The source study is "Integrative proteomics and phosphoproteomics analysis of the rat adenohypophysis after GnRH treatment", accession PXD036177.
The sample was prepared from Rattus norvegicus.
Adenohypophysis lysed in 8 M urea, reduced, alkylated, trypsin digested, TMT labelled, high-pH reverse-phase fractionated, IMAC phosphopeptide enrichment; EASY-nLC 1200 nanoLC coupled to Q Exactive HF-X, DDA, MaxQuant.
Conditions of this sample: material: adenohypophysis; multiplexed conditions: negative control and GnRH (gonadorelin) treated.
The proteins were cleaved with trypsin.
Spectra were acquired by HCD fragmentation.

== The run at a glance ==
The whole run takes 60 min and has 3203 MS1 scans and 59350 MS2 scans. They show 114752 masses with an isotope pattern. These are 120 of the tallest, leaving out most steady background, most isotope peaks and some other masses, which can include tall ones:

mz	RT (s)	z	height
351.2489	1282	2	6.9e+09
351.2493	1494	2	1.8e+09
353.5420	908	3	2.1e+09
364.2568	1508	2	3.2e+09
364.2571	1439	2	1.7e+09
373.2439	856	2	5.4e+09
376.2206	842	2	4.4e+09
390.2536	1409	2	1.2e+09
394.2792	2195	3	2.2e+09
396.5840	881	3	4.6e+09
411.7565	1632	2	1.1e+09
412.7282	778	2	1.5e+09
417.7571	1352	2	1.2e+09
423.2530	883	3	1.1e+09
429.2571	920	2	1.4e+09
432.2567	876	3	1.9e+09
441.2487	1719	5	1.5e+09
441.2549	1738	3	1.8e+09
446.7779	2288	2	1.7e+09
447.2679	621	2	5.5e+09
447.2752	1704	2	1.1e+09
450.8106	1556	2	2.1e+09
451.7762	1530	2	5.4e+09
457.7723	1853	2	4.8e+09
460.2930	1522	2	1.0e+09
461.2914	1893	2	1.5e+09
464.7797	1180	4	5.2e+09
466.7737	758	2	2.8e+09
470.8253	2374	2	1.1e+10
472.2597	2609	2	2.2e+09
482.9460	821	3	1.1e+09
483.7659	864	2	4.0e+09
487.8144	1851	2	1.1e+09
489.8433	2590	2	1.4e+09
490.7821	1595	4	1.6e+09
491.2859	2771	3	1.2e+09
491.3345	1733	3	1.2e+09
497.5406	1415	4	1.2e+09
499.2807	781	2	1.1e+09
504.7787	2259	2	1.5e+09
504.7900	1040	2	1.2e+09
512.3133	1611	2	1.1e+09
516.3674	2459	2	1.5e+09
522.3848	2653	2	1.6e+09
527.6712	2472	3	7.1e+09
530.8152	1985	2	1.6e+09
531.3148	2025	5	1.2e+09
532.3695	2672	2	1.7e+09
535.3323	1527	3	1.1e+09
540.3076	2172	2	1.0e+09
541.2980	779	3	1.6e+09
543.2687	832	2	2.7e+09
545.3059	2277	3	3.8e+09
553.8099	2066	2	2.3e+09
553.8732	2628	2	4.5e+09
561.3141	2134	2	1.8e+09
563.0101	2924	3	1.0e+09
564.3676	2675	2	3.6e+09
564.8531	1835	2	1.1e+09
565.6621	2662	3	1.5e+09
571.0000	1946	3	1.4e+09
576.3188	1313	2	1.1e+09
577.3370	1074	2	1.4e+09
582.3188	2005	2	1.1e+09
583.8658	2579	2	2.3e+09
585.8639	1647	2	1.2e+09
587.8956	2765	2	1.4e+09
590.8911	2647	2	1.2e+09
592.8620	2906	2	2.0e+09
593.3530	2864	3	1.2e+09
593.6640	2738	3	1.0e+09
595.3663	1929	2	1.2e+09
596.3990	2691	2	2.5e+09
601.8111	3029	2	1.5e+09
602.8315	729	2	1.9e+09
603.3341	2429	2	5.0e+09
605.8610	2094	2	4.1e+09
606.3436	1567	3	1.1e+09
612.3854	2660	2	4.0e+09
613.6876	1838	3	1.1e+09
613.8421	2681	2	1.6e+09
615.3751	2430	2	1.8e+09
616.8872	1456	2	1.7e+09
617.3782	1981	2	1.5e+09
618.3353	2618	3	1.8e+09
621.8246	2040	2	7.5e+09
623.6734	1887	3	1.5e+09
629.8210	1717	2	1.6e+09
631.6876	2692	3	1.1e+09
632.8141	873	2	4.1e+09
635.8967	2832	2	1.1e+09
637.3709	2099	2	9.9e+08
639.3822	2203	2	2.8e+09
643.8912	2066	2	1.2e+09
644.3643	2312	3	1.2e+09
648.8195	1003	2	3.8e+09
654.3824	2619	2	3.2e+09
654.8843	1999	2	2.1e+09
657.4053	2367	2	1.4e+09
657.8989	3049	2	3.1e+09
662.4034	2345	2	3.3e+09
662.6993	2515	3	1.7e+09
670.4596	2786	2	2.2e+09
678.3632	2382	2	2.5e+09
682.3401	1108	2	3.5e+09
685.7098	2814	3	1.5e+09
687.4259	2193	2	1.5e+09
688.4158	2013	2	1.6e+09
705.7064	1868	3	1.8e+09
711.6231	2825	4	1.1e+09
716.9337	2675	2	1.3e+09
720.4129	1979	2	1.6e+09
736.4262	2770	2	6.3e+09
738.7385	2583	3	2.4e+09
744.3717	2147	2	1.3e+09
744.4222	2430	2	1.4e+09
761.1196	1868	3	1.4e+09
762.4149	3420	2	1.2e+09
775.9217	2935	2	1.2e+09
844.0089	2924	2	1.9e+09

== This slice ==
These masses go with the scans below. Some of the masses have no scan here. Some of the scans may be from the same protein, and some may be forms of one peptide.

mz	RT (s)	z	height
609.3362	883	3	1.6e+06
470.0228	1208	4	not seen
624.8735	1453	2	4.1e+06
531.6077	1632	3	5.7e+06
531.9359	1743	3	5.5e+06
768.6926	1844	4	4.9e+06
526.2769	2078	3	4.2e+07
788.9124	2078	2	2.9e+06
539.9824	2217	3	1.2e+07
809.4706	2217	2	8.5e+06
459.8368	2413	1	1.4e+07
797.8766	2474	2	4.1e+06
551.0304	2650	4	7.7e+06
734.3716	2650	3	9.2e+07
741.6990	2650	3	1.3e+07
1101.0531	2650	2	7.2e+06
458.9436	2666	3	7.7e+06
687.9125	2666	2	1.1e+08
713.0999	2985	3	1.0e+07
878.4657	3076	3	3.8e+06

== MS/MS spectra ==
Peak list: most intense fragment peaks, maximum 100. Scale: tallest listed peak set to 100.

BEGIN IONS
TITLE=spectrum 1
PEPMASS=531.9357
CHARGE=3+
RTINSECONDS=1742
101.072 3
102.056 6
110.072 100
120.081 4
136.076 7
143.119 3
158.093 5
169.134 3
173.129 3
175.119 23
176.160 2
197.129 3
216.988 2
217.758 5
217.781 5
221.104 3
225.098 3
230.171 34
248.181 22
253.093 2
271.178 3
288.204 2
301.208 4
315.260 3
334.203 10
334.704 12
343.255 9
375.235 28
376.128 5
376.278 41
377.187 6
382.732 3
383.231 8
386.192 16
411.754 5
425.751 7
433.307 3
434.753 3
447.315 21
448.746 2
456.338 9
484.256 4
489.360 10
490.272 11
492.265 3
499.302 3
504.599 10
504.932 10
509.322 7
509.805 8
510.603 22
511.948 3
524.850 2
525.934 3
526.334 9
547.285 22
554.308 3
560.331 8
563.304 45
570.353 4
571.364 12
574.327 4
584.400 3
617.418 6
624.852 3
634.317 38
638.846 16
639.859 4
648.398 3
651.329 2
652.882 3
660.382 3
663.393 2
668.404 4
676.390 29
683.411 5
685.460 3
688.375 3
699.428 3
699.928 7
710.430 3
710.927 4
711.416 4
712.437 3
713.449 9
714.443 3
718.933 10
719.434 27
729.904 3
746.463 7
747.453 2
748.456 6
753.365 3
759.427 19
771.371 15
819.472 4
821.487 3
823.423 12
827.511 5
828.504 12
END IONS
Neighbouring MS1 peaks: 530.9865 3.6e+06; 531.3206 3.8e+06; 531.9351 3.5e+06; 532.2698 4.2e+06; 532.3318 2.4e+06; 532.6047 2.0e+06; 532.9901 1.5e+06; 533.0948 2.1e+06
Labelled peaks: 175.119 y1, 288.204 y2, 375.235 y3, 547.285 y5, 634.317 y6, 771.371 y7, 386.192 y7++, 301.208 b1, 563.304 b3, 676.390 b4, 823.423 b5, 158.093 y1-NH3, 271.178 y2-NH3, 753.365 y7-H2O, 377.187 y7-H2O++, 759.427 b5-CH4SO, 648.398 a4, 510.603 p-CH4SO+++, 525.934 p-H2O+++, 110.072 imm. H, 120.081 imm. F, 230.171 tag ion
Peptide call: [TMT6plex]-AFDLM[Oxidation]HSGN[Deamidated]SIR
Confidence in the match: very high, 99%
Source protein: Alcohol dehydrogenase class-3 (Adh5, P12711)

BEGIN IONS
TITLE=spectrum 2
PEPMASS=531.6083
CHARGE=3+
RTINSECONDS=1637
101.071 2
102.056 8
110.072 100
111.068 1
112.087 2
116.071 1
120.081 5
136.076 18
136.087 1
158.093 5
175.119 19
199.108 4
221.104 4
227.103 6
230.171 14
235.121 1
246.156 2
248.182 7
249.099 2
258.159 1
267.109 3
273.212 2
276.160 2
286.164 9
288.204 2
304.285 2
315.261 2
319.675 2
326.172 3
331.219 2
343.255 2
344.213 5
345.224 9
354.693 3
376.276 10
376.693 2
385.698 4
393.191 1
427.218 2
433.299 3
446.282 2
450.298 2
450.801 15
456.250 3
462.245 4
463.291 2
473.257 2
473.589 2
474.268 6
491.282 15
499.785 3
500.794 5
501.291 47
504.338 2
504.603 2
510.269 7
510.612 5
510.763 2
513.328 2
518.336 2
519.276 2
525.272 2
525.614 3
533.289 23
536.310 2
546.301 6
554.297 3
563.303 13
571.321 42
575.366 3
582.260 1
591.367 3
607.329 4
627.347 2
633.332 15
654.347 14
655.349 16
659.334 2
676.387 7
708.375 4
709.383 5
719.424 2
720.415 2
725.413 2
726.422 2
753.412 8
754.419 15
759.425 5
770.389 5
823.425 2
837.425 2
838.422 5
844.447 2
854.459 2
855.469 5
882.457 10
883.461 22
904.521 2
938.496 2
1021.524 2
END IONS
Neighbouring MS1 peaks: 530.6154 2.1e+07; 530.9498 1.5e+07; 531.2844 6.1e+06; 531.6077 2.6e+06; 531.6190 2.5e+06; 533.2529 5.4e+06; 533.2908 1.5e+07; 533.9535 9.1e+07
Compared with scan 1, the neutral mass is about 0.98 Da lighter. Recurring here: scan 1's b3, b4, b5, y1 and y2. Moved by the same mass, divided by the ion's charge: that scan's y5 to 546.301, y6 to 633.332, y7 to 770.389, y7++ to 385.698.
Labelled peaks: 175.119 y1, 288.204 y2, 546.301 y5, 633.332 y6, 770.389 y7, 385.698 y7++, 563.303 b3, 676.387 b4, 823.425 b5, 158.093 y1-NH3, 376.693 y7-H2O++, 759.425 b5-CH4SO, 273.212 a1, 110.072 imm. H, 112.087 imm. R-NH3, 120.081 imm. F, 230.171 tag ion
Peptide call: [TMT6plex]-AFDLM[Oxidation]HSGNSIR
Confidence in the match: very high, 99%
Source protein: Alcohol dehydrogenase class-3 (Adh5, P12711)
Looks chimeric with: [TMT6plex]-NFYVEHPEVAR, 3+, precursor 530.62. Ions: 246.156 y2, 345.224 y3, 474.268 y4, 491.282 b2, 571.321 y5, 654.347 b3, 708.375 y6, 753.412 b4, 837.425 y7, 882.457 b5

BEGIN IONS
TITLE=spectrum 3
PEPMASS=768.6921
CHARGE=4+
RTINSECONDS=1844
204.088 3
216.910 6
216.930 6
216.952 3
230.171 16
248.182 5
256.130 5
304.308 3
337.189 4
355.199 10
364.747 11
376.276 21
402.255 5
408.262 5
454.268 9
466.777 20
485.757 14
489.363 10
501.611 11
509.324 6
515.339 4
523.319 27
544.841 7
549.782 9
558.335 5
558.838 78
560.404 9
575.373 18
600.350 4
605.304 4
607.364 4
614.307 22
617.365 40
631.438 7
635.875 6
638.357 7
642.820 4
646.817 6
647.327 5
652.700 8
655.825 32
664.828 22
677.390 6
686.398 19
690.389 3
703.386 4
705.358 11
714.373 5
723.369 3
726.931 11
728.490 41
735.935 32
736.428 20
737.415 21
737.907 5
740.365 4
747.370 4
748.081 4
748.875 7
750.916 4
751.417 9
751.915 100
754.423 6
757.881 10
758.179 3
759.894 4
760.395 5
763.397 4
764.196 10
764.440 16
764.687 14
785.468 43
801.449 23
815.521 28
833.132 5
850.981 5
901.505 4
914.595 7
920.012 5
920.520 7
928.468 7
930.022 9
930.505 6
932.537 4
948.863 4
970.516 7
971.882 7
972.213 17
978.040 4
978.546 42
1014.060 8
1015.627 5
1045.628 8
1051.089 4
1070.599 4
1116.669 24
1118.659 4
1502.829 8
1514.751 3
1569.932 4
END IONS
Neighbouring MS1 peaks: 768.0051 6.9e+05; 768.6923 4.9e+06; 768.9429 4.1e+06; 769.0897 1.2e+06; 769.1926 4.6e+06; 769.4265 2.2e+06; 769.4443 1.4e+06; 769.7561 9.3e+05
Labelled peaks: 376.276 y1, 575.373 y3, 617.365 y7++, 703.386 y9++, 1502.829 y10, 751.915 y10++, 501.611 y10+++, 801.449 y11++, 850.981 y12++, 901.505 y13++, 930.022 y14++, 978.546 y15++, 652.700 y15+++, 1014.060 y16++, 1070.599 y17++, 402.255 b3++, 466.777 b4++, 1045.628 b5, 523.319 b5++, 1116.669 b6, 558.838 b6++, 607.364 b7++, 635.875 b8++, 686.398 b9++, 735.935 b10++, 1569.932 b11, 785.468 b11++, 920.012 b14++, 833.132 b18+++, 337.189 y4-NH3++, 677.390 b9-H2O++, 726.931 b10-H2O++, 764.196 p-H2O++++, 764.440 p-NH3++++, 256.130 internal PGT, 355.199 internal PGTV, 454.268 internal PGTVV, 230.171 tag ion, 764.687 p-NH3++++ M+1, 920.520 b14++ M+1
Peptide call: [TMT6plex]-SK[TMT6plex]EEIAPGTVVPGDGK[TMT6plex]EDAQK[TMT6plex]
Confidence in the match: very high, 99%
Source protein: Eukaryotic translation initiation factor 4E nuclear import factor 1 (Eif4enif1, A0A8I6A9M0)

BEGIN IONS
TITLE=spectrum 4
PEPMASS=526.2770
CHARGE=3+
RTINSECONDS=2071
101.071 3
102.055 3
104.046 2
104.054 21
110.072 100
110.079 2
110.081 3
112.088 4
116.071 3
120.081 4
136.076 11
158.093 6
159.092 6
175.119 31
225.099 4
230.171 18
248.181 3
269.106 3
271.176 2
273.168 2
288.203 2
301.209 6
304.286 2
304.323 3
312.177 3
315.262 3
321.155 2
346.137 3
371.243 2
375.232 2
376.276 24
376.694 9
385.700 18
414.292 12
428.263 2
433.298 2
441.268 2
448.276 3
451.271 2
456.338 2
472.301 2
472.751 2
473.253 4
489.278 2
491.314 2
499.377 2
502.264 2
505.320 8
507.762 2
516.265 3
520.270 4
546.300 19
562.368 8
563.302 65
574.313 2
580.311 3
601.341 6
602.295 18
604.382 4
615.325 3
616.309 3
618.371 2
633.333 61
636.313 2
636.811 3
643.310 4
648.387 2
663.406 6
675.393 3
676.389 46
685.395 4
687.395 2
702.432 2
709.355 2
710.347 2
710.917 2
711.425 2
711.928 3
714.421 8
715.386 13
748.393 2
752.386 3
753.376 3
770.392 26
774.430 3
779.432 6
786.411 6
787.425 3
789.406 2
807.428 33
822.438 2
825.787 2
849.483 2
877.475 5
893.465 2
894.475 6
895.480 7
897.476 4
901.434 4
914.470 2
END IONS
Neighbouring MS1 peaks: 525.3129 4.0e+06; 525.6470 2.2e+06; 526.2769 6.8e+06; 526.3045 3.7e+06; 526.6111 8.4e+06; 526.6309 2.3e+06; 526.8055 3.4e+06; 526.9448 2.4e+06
Relative to scan 2, the neutral mass is about 15.99 Da lighter. Shared peaks include that scan's b3, b4, y1, y2, y5, y6, y7 and y7++. Moved by the same mass: that scan's b5 to 807.428.
Labelled peaks: 175.119 y1, 288.203 y2, 375.232 y3, 489.278 y4, 546.300 y5, 633.333 y6, 770.392 y7, 385.700 y7++, 901.434 y8, 507.762 y9++, 301.209 b1, 448.276 b2, 563.302 b3, 676.389 b4, 807.428 b5, 472.751 b6++, 516.265 b7++, 158.093 y1-NH3, 271.176 y2-NH3, 615.325 y6-H2O, 616.309 y6-NH3, 752.386 y7-H2O, 376.694 y7-H2O++, 636.313 b10-H2O++, 779.432 a5, 520.270 p-H2O+++, 225.099 internal HS, 269.106 internal MH, 346.137 internal SGNS, 104.054 imm. M, 110.072 imm. H, 112.088 imm. R-NH3, 120.081 imm. F, 230.171 tag ion, 636.811 b10-H2O++ M+1
Peptide call: [TMT6plex]-AFDLMHSGNSIR
Confidence in the match: very high, 99%
Source protein: Alcohol dehydrogenase class-3 (Adh5, P12711)

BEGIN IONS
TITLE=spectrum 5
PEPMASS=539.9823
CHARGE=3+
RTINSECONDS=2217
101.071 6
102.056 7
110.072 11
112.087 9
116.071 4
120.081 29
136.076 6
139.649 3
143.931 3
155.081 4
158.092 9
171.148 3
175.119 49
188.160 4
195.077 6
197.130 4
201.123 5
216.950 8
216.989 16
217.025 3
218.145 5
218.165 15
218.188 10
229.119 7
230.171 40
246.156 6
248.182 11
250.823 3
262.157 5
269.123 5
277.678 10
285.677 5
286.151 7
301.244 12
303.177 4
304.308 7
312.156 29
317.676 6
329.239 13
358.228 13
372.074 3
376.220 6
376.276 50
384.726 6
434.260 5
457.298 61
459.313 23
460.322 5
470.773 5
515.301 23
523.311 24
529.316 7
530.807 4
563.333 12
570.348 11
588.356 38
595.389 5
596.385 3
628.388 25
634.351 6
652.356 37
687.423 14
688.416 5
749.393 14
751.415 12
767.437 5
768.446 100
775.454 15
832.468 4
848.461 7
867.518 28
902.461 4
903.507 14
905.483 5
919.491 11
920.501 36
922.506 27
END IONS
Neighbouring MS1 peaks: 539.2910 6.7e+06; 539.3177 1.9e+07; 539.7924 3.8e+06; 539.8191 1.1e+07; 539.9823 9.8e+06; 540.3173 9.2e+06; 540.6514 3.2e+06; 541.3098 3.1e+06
Labelled peaks: 376.276 y1, 523.311 y2, 262.157 y2++, 652.356 y3, 751.415 y4, 376.220 y4++, 358.228 b1, 457.298 b2, 768.446 b5, 867.518 b6, 459.313 y2-CH4SO, 588.356 y3-CH4SO, 634.351 y3-H2O, 317.676 y3-H2O++, 687.423 y4-CH4SO, 832.468 y5-H2O, 312.156 internal PVD, 101.071 imm. Q, 102.056 imm. E, 230.171 tag ion
Peptide call: [TMT6plex]-QVPVDVVEM[Oxidation]K[TMT6plex]
Confidence in the match: very high, 99%
Source protein: Eukaryotic translation initiation factor 3 subunit B (Eif3b, Q4G061)

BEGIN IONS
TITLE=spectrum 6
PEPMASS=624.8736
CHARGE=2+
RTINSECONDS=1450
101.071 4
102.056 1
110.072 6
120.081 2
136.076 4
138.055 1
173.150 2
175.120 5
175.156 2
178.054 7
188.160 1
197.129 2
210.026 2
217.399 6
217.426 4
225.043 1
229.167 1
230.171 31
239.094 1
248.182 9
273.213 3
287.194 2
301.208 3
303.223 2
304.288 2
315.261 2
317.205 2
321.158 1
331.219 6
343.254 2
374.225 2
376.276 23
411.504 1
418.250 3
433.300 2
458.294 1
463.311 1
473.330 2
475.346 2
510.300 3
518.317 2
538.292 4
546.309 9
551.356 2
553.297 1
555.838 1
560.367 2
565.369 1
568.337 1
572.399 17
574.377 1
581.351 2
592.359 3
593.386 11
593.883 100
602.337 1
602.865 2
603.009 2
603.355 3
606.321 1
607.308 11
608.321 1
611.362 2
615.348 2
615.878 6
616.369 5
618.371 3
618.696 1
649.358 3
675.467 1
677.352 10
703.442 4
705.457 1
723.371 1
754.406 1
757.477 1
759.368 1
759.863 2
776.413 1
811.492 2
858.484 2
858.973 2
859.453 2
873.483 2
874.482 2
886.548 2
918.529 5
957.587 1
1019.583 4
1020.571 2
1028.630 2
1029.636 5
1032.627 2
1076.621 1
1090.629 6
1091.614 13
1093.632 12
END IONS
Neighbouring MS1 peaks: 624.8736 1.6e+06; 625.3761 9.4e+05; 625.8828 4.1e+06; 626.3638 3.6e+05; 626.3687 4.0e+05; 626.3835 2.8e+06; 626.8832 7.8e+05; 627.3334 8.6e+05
Labelled peaks: 376.276 y1, 475.346 y2, 572.399 y3, 703.442 y4, 918.529 y6, 331.219 b1, 418.250 b2, 546.309 b3, 677.352 b4, 873.483 b6, 303.223 a1, 518.317 a3, 649.358 a4, 616.369 p-NH3++, 101.071 imm. Q, 230.171 tag ion, 874.482 b6 M+1
Peptide call: [TMT6plex]-TSQMPVK[TMT6plex]
Confidence in the match: very high, 99%
Source protein: BTB/POZ domain-containing protein KCTD5 (Kctd5, B5DEL1)

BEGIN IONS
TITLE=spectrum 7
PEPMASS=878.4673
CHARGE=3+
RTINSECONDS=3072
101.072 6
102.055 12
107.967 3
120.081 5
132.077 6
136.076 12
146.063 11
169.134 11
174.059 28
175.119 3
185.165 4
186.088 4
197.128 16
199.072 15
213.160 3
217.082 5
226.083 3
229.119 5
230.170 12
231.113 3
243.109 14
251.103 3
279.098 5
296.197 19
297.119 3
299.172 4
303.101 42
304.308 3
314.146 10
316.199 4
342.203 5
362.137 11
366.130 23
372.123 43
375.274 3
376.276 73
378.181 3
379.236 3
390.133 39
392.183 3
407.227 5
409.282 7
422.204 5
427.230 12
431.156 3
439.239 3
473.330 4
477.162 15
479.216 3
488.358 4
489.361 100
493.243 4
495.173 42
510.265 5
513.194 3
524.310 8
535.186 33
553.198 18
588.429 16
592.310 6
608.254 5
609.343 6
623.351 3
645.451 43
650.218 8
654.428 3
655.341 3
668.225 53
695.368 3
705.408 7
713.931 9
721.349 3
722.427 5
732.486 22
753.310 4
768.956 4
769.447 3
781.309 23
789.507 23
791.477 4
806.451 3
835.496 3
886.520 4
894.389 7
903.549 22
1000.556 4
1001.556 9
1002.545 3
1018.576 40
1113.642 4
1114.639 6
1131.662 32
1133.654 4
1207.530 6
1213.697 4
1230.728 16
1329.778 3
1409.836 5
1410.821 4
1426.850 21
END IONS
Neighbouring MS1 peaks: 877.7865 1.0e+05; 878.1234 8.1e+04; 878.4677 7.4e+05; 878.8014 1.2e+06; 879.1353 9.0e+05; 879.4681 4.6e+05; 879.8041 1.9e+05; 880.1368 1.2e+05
Labelled peaks: 376.276 y1, 489.361 y2, 588.429 y3, 645.451 y4, 732.486 y5, 789.507 y6, 903.549 y7, 1018.576 y8, 1131.662 y9, 1230.728 y10, 1426.850 y12, 713.931 y12++, 174.059 b1, 303.101 b2, 390.133 b3, 553.198 b4, 668.225 b5, 781.309 b6, 894.389 b7, 1207.530 b10, 886.520 y7-NH3, 1000.556 y8-H2O, 1001.556 y8-NH3, 1113.642 y9-H2O, 1114.639 y9-NH3, 1213.697 y10-NH3, 768.956 y13-H2O++, 769.447 y13-NH3++, 372.123 b3-H2O, 535.186 b4-H2O, 650.218 b5-H2O, 146.063 a1, 362.137 a3, 753.310 a6, 169.134 internal PV-CO, 185.165 internal VI-CO, 186.088 internal AN, 197.128 internal PV, 199.072 internal ES-H2O, 213.160 internal VI, 217.082 internal ES, 229.119 internal DI, 243.109 internal NQ, 251.103 internal SY, 279.098 internal YD, 296.197 internal PVV, 299.172 internal IAN, 314.146 internal ANQ, 342.203 internal DII, 366.130 internal SYD, 392.183 internal YDI, 409.282 internal PVVI, 427.230 internal IANQ, 479.216 internal SYDI, 495.173 internal ESYD, 524.310 internal PVVID, 101.072 imm. Q, 102.055 imm. E, 136.076 imm. Y, 230.170 tag ion
Peptide call: [Acetyl]-MESYDIIANQPVVIDNGSGVIK[TMT6plex]
Confidence in the match: very high, 99%
Source protein: a variant or close relative of Alpha-centractin (Actr1a, P85515)

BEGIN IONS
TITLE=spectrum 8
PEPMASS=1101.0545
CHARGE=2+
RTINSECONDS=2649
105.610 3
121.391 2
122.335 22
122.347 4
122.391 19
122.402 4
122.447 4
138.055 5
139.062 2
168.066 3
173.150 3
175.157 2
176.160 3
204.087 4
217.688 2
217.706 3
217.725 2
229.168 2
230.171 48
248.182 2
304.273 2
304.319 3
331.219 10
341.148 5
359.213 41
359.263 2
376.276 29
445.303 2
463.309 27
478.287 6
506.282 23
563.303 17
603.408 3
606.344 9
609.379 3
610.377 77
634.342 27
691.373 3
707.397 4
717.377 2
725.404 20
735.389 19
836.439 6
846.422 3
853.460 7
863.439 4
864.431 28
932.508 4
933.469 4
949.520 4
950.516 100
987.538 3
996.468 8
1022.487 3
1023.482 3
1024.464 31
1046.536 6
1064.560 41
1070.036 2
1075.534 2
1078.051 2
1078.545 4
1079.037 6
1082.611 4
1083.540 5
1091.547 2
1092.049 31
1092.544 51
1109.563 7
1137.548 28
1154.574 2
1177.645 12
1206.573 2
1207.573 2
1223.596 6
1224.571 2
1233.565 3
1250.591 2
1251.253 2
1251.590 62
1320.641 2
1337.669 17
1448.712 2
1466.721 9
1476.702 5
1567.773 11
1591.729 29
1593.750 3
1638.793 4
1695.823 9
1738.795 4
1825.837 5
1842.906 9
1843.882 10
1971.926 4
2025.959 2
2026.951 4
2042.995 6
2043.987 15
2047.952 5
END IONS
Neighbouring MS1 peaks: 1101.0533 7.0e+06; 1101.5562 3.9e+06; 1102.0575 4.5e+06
Labelled peaks: 376.276 y1, 463.309 y2, 610.377 y3, 725.404 y4, 853.460 y5, 950.516 y6, 1064.560 y7, 1177.645 y8, 1337.669 y9, 1466.721 y10, 1567.773 y11, 1638.793 y12, 1695.823 y13, 1842.906 y14, 359.213 b1, 506.282 b2, 563.303 b3, 634.342 b4, 735.389 b5, 864.431 b6, 1024.464 b7, 1137.548 b8, 1251.590 b9, 1476.702 b11, 1591.729 b12, 1738.795 b13, 1825.837 b14, 707.397 y4-H2O, 836.439 y5-NH3, 932.508 y6-H2O, 1320.641 y9-NH3, 1448.712 y10-H2O, 717.377 b5-H2O, 846.422 b6-H2O, 331.219 a1, 478.287 a2, 606.344 a4, 996.468 a7, 1223.596 a9, 1092.049 p-H2O++, 1092.544 p-NH3++, 341.148 internal PQD, 230.171 tag ion
Peptide call: [TMT6plex]-EFGATEC[Carbamidomethyl]INPQDFSK[TMT6plex]
Confidence in the match: very high, 99%
Source protein: Alcohol dehydrogenase class-3 (Adh5, P12711)

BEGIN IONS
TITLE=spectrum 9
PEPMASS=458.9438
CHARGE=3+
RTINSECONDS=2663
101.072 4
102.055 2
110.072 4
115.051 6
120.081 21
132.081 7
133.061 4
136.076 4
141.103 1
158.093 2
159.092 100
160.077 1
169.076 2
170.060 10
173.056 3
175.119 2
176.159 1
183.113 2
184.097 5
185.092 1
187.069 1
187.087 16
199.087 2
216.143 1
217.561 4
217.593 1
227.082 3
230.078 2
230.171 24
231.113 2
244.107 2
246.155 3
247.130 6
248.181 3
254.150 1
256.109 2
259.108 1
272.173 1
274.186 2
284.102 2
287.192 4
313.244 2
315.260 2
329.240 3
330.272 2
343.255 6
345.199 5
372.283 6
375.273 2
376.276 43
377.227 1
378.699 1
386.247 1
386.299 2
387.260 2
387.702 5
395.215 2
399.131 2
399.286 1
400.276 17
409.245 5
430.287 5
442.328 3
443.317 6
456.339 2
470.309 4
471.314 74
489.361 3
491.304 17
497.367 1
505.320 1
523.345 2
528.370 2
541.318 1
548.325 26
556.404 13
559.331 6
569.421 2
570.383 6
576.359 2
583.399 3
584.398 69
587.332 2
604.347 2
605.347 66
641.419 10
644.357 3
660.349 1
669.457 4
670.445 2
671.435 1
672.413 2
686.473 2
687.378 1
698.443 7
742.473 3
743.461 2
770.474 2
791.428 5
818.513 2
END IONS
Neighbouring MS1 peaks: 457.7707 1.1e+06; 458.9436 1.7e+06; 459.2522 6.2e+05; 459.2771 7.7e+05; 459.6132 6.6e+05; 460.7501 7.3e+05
Labelled peaks: 376.276 y1, 491.304 y2, 246.155 y2++, 548.325 y3, 605.347 y4, 791.428 y5, 287.192 b1, 400.276 b2, 471.314 b3, 584.398 b4, 770.474 b5, 587.332 y4-H2O, 387.702 y5-NH3++, 372.283 a2, 443.317 a3, 556.404 a4, 115.051 internal GG, 173.056 internal GD, 230.078 internal GGD, 244.107 internal WG, 159.092 imm. W, 230.171 tag ion
Peptide call: [TMT6plex]-GIALWGGDK[TMT6plex]
Confidence in the match: very high, 99%
Source protein: Eukaryotic translation initiation factor 3 subunit B (Eif3b, Q4G061)

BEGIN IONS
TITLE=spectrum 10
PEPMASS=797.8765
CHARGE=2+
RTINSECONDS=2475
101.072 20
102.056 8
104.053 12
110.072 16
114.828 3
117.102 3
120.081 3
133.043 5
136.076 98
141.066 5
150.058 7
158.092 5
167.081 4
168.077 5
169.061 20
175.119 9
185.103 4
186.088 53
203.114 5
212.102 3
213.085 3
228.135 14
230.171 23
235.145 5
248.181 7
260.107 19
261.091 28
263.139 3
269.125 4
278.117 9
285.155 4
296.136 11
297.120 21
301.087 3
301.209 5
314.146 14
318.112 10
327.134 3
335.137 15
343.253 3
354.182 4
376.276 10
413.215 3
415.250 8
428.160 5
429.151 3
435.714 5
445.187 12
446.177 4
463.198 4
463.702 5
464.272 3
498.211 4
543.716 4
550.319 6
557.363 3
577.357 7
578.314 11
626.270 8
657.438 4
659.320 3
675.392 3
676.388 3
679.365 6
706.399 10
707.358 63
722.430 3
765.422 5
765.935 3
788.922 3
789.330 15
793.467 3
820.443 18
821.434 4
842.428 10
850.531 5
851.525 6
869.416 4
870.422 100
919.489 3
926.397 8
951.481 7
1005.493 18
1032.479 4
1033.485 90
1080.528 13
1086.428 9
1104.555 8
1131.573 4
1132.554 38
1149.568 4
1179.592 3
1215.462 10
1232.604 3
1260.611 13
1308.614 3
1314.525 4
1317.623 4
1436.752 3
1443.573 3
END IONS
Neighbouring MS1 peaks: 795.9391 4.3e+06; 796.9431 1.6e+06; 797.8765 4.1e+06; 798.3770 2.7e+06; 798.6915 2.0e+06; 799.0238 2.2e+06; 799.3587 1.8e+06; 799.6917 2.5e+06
Labelled peaks: 150.058 y1, 278.117 y2, 335.137 y3, 463.198 y4, 301.209 b1, 415.250 b2, 578.314 b3, 707.358 b4, 870.422 b5, 1033.485 b6, 1132.554 b7, 1260.611 b8, 1317.623 b9, 260.107 y2-H2O, 261.091 y2-NH3, 318.112 y3-NH3, 445.187 y4-H2O, 550.319 a3, 679.365 a4, 842.428 a5, 1005.493 a6, 1104.555 a7, 158.092 internal QG-CO, 186.088 internal QG, 228.135 internal VQ, 235.145 internal YV-CO, 263.139 internal YV, 285.155 internal VQG, 314.146 internal QGQ, 327.134 internal YY, 413.215 internal VQGQ, 101.072 imm. Q, 102.056 imm. E, 104.053 imm. M, 136.076 imm. Y, 230.171 tag ion
Peptide call: [TMT6plex]-ANYEYYVQGQM
Confidence in the match: very high, 99%
Source protein: Nuclear pore complex protein Nup133 (Nup133, D3Z8B2)

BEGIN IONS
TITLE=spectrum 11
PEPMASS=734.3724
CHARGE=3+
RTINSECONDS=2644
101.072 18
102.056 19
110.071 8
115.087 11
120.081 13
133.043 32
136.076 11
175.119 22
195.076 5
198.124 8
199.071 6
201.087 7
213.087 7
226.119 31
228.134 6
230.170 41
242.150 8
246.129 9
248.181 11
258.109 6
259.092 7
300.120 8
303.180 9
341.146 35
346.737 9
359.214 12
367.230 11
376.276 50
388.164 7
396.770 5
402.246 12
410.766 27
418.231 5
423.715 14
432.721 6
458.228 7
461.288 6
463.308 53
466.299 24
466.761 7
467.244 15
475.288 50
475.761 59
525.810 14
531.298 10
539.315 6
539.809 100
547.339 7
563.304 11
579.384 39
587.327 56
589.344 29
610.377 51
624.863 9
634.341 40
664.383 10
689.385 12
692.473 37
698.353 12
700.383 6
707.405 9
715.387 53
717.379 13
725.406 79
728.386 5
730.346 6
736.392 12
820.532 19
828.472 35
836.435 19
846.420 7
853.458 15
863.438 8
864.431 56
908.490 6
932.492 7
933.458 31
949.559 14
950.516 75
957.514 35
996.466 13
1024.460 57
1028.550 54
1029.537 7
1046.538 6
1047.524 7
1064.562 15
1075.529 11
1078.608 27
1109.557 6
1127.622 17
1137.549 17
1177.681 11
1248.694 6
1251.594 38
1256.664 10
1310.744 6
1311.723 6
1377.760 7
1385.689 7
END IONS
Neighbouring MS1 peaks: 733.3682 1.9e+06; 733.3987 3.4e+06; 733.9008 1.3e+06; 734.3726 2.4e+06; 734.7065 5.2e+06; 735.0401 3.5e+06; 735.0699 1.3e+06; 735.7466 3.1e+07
Same neutral mass as scan 8, at another charge and at about the same time. Recurring here: scan 8's b9, y1, y2, y3, y4, y5, y6 and y7.
Labelled peaks: 376.276 y1, 463.308 y2, 610.377 y3, 725.406 y4, 853.458 y5, 950.516 y6, 475.761 y6++, 1064.562 y7, 359.214 b1, 563.304 b3, 634.341 b4, 864.431 b6, 1024.460 b7, 1137.549 b8, 1251.594 b9, 836.435 y5-NH3, 418.231 y5-H2O++, 466.761 y6-H2O++, 467.244 y6-NH3++, 1047.524 y7-NH3, 717.379 b5-H2O, 846.420 b6-H2O, 996.466 a7, 1109.557 a8, 341.146 internal PQD, 388.164 internal C[Carbamidomethyl]IN, 101.072 imm. Q, 102.056 imm. E, 120.081 imm. F, 133.043 imm. C(cam), 230.170 tag ion
Peptide call: [TMT6plex]-EFGATEC[Carbamidomethyl]INPQDFSK[TMT6plex]
Confidence in the match: very high, 99%
Source protein: Alcohol dehydrogenase class-3 (Adh5, P12711)

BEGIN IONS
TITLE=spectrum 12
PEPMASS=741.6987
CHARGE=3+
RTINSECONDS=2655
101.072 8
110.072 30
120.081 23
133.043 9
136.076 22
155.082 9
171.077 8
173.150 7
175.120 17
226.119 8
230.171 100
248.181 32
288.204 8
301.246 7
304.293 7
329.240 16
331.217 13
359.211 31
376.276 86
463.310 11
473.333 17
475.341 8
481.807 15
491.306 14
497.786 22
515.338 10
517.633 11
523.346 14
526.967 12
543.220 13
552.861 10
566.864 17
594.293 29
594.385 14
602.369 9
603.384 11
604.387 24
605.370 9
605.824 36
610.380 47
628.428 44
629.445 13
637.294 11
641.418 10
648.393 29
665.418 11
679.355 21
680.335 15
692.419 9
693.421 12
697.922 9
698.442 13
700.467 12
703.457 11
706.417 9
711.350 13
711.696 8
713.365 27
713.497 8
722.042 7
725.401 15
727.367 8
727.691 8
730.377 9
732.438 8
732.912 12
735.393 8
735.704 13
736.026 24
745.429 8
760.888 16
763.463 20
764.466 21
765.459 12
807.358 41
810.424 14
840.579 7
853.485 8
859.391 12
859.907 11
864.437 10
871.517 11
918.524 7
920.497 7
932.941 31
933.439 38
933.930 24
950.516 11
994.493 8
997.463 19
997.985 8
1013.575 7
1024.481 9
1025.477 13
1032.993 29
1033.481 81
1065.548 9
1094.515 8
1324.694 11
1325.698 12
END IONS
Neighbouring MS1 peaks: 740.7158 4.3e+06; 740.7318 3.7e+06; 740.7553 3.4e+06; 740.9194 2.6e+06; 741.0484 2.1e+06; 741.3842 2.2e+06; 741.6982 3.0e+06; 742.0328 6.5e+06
Labelled peaks: none
Peptide call: not identified

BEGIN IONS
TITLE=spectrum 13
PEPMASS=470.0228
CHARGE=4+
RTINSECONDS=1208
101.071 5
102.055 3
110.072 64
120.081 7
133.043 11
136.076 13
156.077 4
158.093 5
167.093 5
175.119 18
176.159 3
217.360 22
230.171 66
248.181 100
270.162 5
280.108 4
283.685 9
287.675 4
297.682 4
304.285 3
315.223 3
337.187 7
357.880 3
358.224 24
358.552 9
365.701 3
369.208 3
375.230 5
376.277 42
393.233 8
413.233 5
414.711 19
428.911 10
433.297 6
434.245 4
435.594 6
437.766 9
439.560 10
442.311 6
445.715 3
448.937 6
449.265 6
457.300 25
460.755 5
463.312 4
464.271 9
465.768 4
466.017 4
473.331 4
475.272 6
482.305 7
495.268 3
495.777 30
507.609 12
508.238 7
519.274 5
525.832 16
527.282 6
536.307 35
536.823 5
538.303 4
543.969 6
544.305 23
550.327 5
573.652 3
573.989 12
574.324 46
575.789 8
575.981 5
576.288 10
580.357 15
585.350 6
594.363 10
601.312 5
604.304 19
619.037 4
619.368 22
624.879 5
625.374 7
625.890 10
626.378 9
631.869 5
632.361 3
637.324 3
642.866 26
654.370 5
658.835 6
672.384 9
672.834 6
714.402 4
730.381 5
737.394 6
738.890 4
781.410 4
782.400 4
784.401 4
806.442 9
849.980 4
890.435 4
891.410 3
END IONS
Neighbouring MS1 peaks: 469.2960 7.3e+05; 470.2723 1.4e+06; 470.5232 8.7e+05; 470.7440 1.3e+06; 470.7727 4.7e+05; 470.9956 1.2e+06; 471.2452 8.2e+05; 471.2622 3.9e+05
Labelled peaks: none
Peptide call: none found

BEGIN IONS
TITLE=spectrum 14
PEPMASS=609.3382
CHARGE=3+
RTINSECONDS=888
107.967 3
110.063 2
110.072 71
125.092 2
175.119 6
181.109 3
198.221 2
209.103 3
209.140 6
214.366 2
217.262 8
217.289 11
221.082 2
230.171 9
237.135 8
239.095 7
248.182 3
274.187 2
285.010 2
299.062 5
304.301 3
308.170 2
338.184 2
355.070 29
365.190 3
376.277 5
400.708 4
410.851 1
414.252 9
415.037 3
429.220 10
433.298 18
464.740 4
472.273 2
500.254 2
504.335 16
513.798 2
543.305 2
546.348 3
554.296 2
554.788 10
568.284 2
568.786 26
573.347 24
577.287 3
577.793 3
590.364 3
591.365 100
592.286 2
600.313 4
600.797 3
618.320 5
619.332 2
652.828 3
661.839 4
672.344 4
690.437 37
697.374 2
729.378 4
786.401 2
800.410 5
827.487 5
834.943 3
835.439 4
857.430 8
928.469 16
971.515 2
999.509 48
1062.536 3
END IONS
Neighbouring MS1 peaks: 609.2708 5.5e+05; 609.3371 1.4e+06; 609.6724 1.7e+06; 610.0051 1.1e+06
Labelled peaks: 376.277 y1, 433.298 y2, 504.335 y3, 591.365 y4, 690.437 y5, 827.487 y6, 414.252 y6++, 513.798 y9++, 472.273 b2, 543.305 b3, 672.344 b4, 729.378 b5, 800.410 b6, 857.430 b7, 928.469 b8, 999.509 b9, 568.786 b10++, 618.320 b11++, 661.839 b12++, 573.347 y4-H2O, 652.828 b12-H2O++, 971.515 a9, 181.109 internal AH-CO, 209.103 internal AH, 209.140 internal HV-CO, 237.135 internal HV, 308.170 internal AHV, 110.072 imm. H, 230.171 tag ion
Peptide call: [TMT6plex]-NQAEGAGAAHVSAGK[TMT6plex]
Confidence in the match: very high, 99%
Source protein: Enhancer trap locus 4 (Etl4, A0A8I6GEH8)

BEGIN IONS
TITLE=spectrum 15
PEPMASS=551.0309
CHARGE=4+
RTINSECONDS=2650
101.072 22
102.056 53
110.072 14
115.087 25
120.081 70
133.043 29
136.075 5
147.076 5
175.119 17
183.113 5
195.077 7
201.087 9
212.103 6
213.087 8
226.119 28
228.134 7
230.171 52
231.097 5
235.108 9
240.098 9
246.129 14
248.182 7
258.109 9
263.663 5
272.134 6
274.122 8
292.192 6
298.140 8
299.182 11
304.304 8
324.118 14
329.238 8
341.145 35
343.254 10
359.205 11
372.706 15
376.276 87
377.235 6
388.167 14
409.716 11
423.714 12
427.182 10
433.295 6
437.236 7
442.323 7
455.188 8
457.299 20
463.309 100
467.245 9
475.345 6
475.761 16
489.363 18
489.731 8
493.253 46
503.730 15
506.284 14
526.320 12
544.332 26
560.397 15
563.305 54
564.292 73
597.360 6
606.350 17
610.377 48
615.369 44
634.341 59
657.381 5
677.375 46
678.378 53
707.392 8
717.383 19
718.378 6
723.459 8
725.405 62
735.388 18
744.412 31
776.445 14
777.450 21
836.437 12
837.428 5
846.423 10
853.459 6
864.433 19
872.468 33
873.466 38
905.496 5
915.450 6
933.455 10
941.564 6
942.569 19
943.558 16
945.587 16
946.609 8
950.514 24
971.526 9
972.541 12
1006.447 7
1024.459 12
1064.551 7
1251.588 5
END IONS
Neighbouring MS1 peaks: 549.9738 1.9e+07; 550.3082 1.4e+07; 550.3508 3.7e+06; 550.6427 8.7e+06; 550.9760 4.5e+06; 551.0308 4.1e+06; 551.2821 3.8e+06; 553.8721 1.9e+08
Same neutral mass as scan 8, in a different charge state and at about the same time. The peaks in common include scan 8's b9, y1, y2, y3, y4, y5, y6 and y7.
Labelled peaks: 376.276 y1, 463.309 y2, 610.377 y3, 725.405 y4, 853.459 y5, 950.514 y6, 475.761 y6++, 1064.551 y7, 506.284 b2, 563.305 b3, 634.341 b4, 735.388 b5, 864.433 b6, 1024.459 b7, 1251.588 b9, 707.392 y4-H2O, 836.437 y5-NH3, 467.245 y6-NH3++, 717.383 b5-H2O, 846.423 b6-H2O, 1006.447 b7-H2O, 606.350 a4, 341.145 internal PQD, 388.167 internal C[Carbamidomethyl]IN, 455.188 internal NPQD, 101.072 imm. Q, 102.056 imm. E, 120.081 imm. F, 133.043 imm. C(cam), 230.171 tag ion
Peptide call: [TMT6plex]-EFGATEC[Carbamidomethyl]INPQDFSK[TMT6plex]
Confidence in the match: very high, 99%
Source protein: Alcohol dehydrogenase class-3 (Adh5, P12711)
Looks chimeric with: [TMT6plex]-GAVSAEQVIAGFNR, 3+, precursor 549.98. Ions: 175.119 y1, 457.299 b3, 493.253 y4, 544.332 b4, 564.292 y5, 615.369 b5, 677.375 y6, 744.412 b6, 776.445 y7, 872.468 b7

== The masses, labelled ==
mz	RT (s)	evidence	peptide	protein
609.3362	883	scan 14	[TMT6plex]-NQAEGAGAAHVSAGK[TMT6plex]	Etl4
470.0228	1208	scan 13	unknown	-
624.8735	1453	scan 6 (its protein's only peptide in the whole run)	[TMT6plex]-TSQMPVK[TMT6plex]	Kctd5 (rests on one peptide)
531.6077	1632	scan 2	[TMT6plex]-AFDLM[Oxidation]HSGNSIR	Adh5
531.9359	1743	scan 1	[TMT6plex]-AFDLM[Oxidation]HSGN[Deamidated]SIR	Adh5
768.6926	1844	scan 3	[TMT6plex]-SK[TMT6plex]EEIAPGTVVPGDGK[TMT6plex]EDAQK[TMT6plex]	Eif4enif1
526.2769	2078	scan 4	[TMT6plex]-AFDLMHSGNSIR	Adh5
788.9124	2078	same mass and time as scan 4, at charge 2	[TMT6plex]-AFDLMHSGNSIR	Adh5
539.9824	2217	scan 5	[TMT6plex]-QVPVDVVEM[Oxidation]K[TMT6plex]	Eif3b
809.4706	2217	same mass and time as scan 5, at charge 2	[TMT6plex]-QVPVDVVEM[Oxidation]K[TMT6plex]	Eif3b
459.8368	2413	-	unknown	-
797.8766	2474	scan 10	[TMT6plex]-ANYEYYVQGQM	Nup133
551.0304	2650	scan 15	[TMT6plex]-EFGATEC[Carbamidomethyl]INPQDFSK[TMT6plex]	Adh5
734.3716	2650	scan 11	[TMT6plex]-EFGATEC[Carbamidomethyl]INPQDFSK[TMT6plex]	Adh5
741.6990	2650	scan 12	unknown	-
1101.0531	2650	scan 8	[TMT6plex]-EFGATEC[Carbamidomethyl]INPQDFSK[TMT6plex]	Adh5
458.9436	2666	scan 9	[TMT6plex]-GIALWGGDK[TMT6plex]	Eif3b
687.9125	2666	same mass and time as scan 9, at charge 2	[TMT6plex]-GIALWGGDK[TMT6plex]	Eif3b
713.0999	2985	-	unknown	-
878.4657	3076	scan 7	[Acetyl]-MESYDIIANQPVVIDNGSGVIK[TMT6plex]	a variant or close relative of Actr1a

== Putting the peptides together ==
- Scans 1, 2, 4, 8, 11 and 15: 2 peptides of Alcohol dehydrogenase class-3 (Adh5, P12711). These scans cover residues 234-248 and 358-369 of its 374 residues.
- Scans 5 and 9: 2 peptides of Eukaryotic translation initiation factor 3 subunit B (Eif3b, Q4G061). These scans cover residues 339-347 and 536-545 of its 797 residues.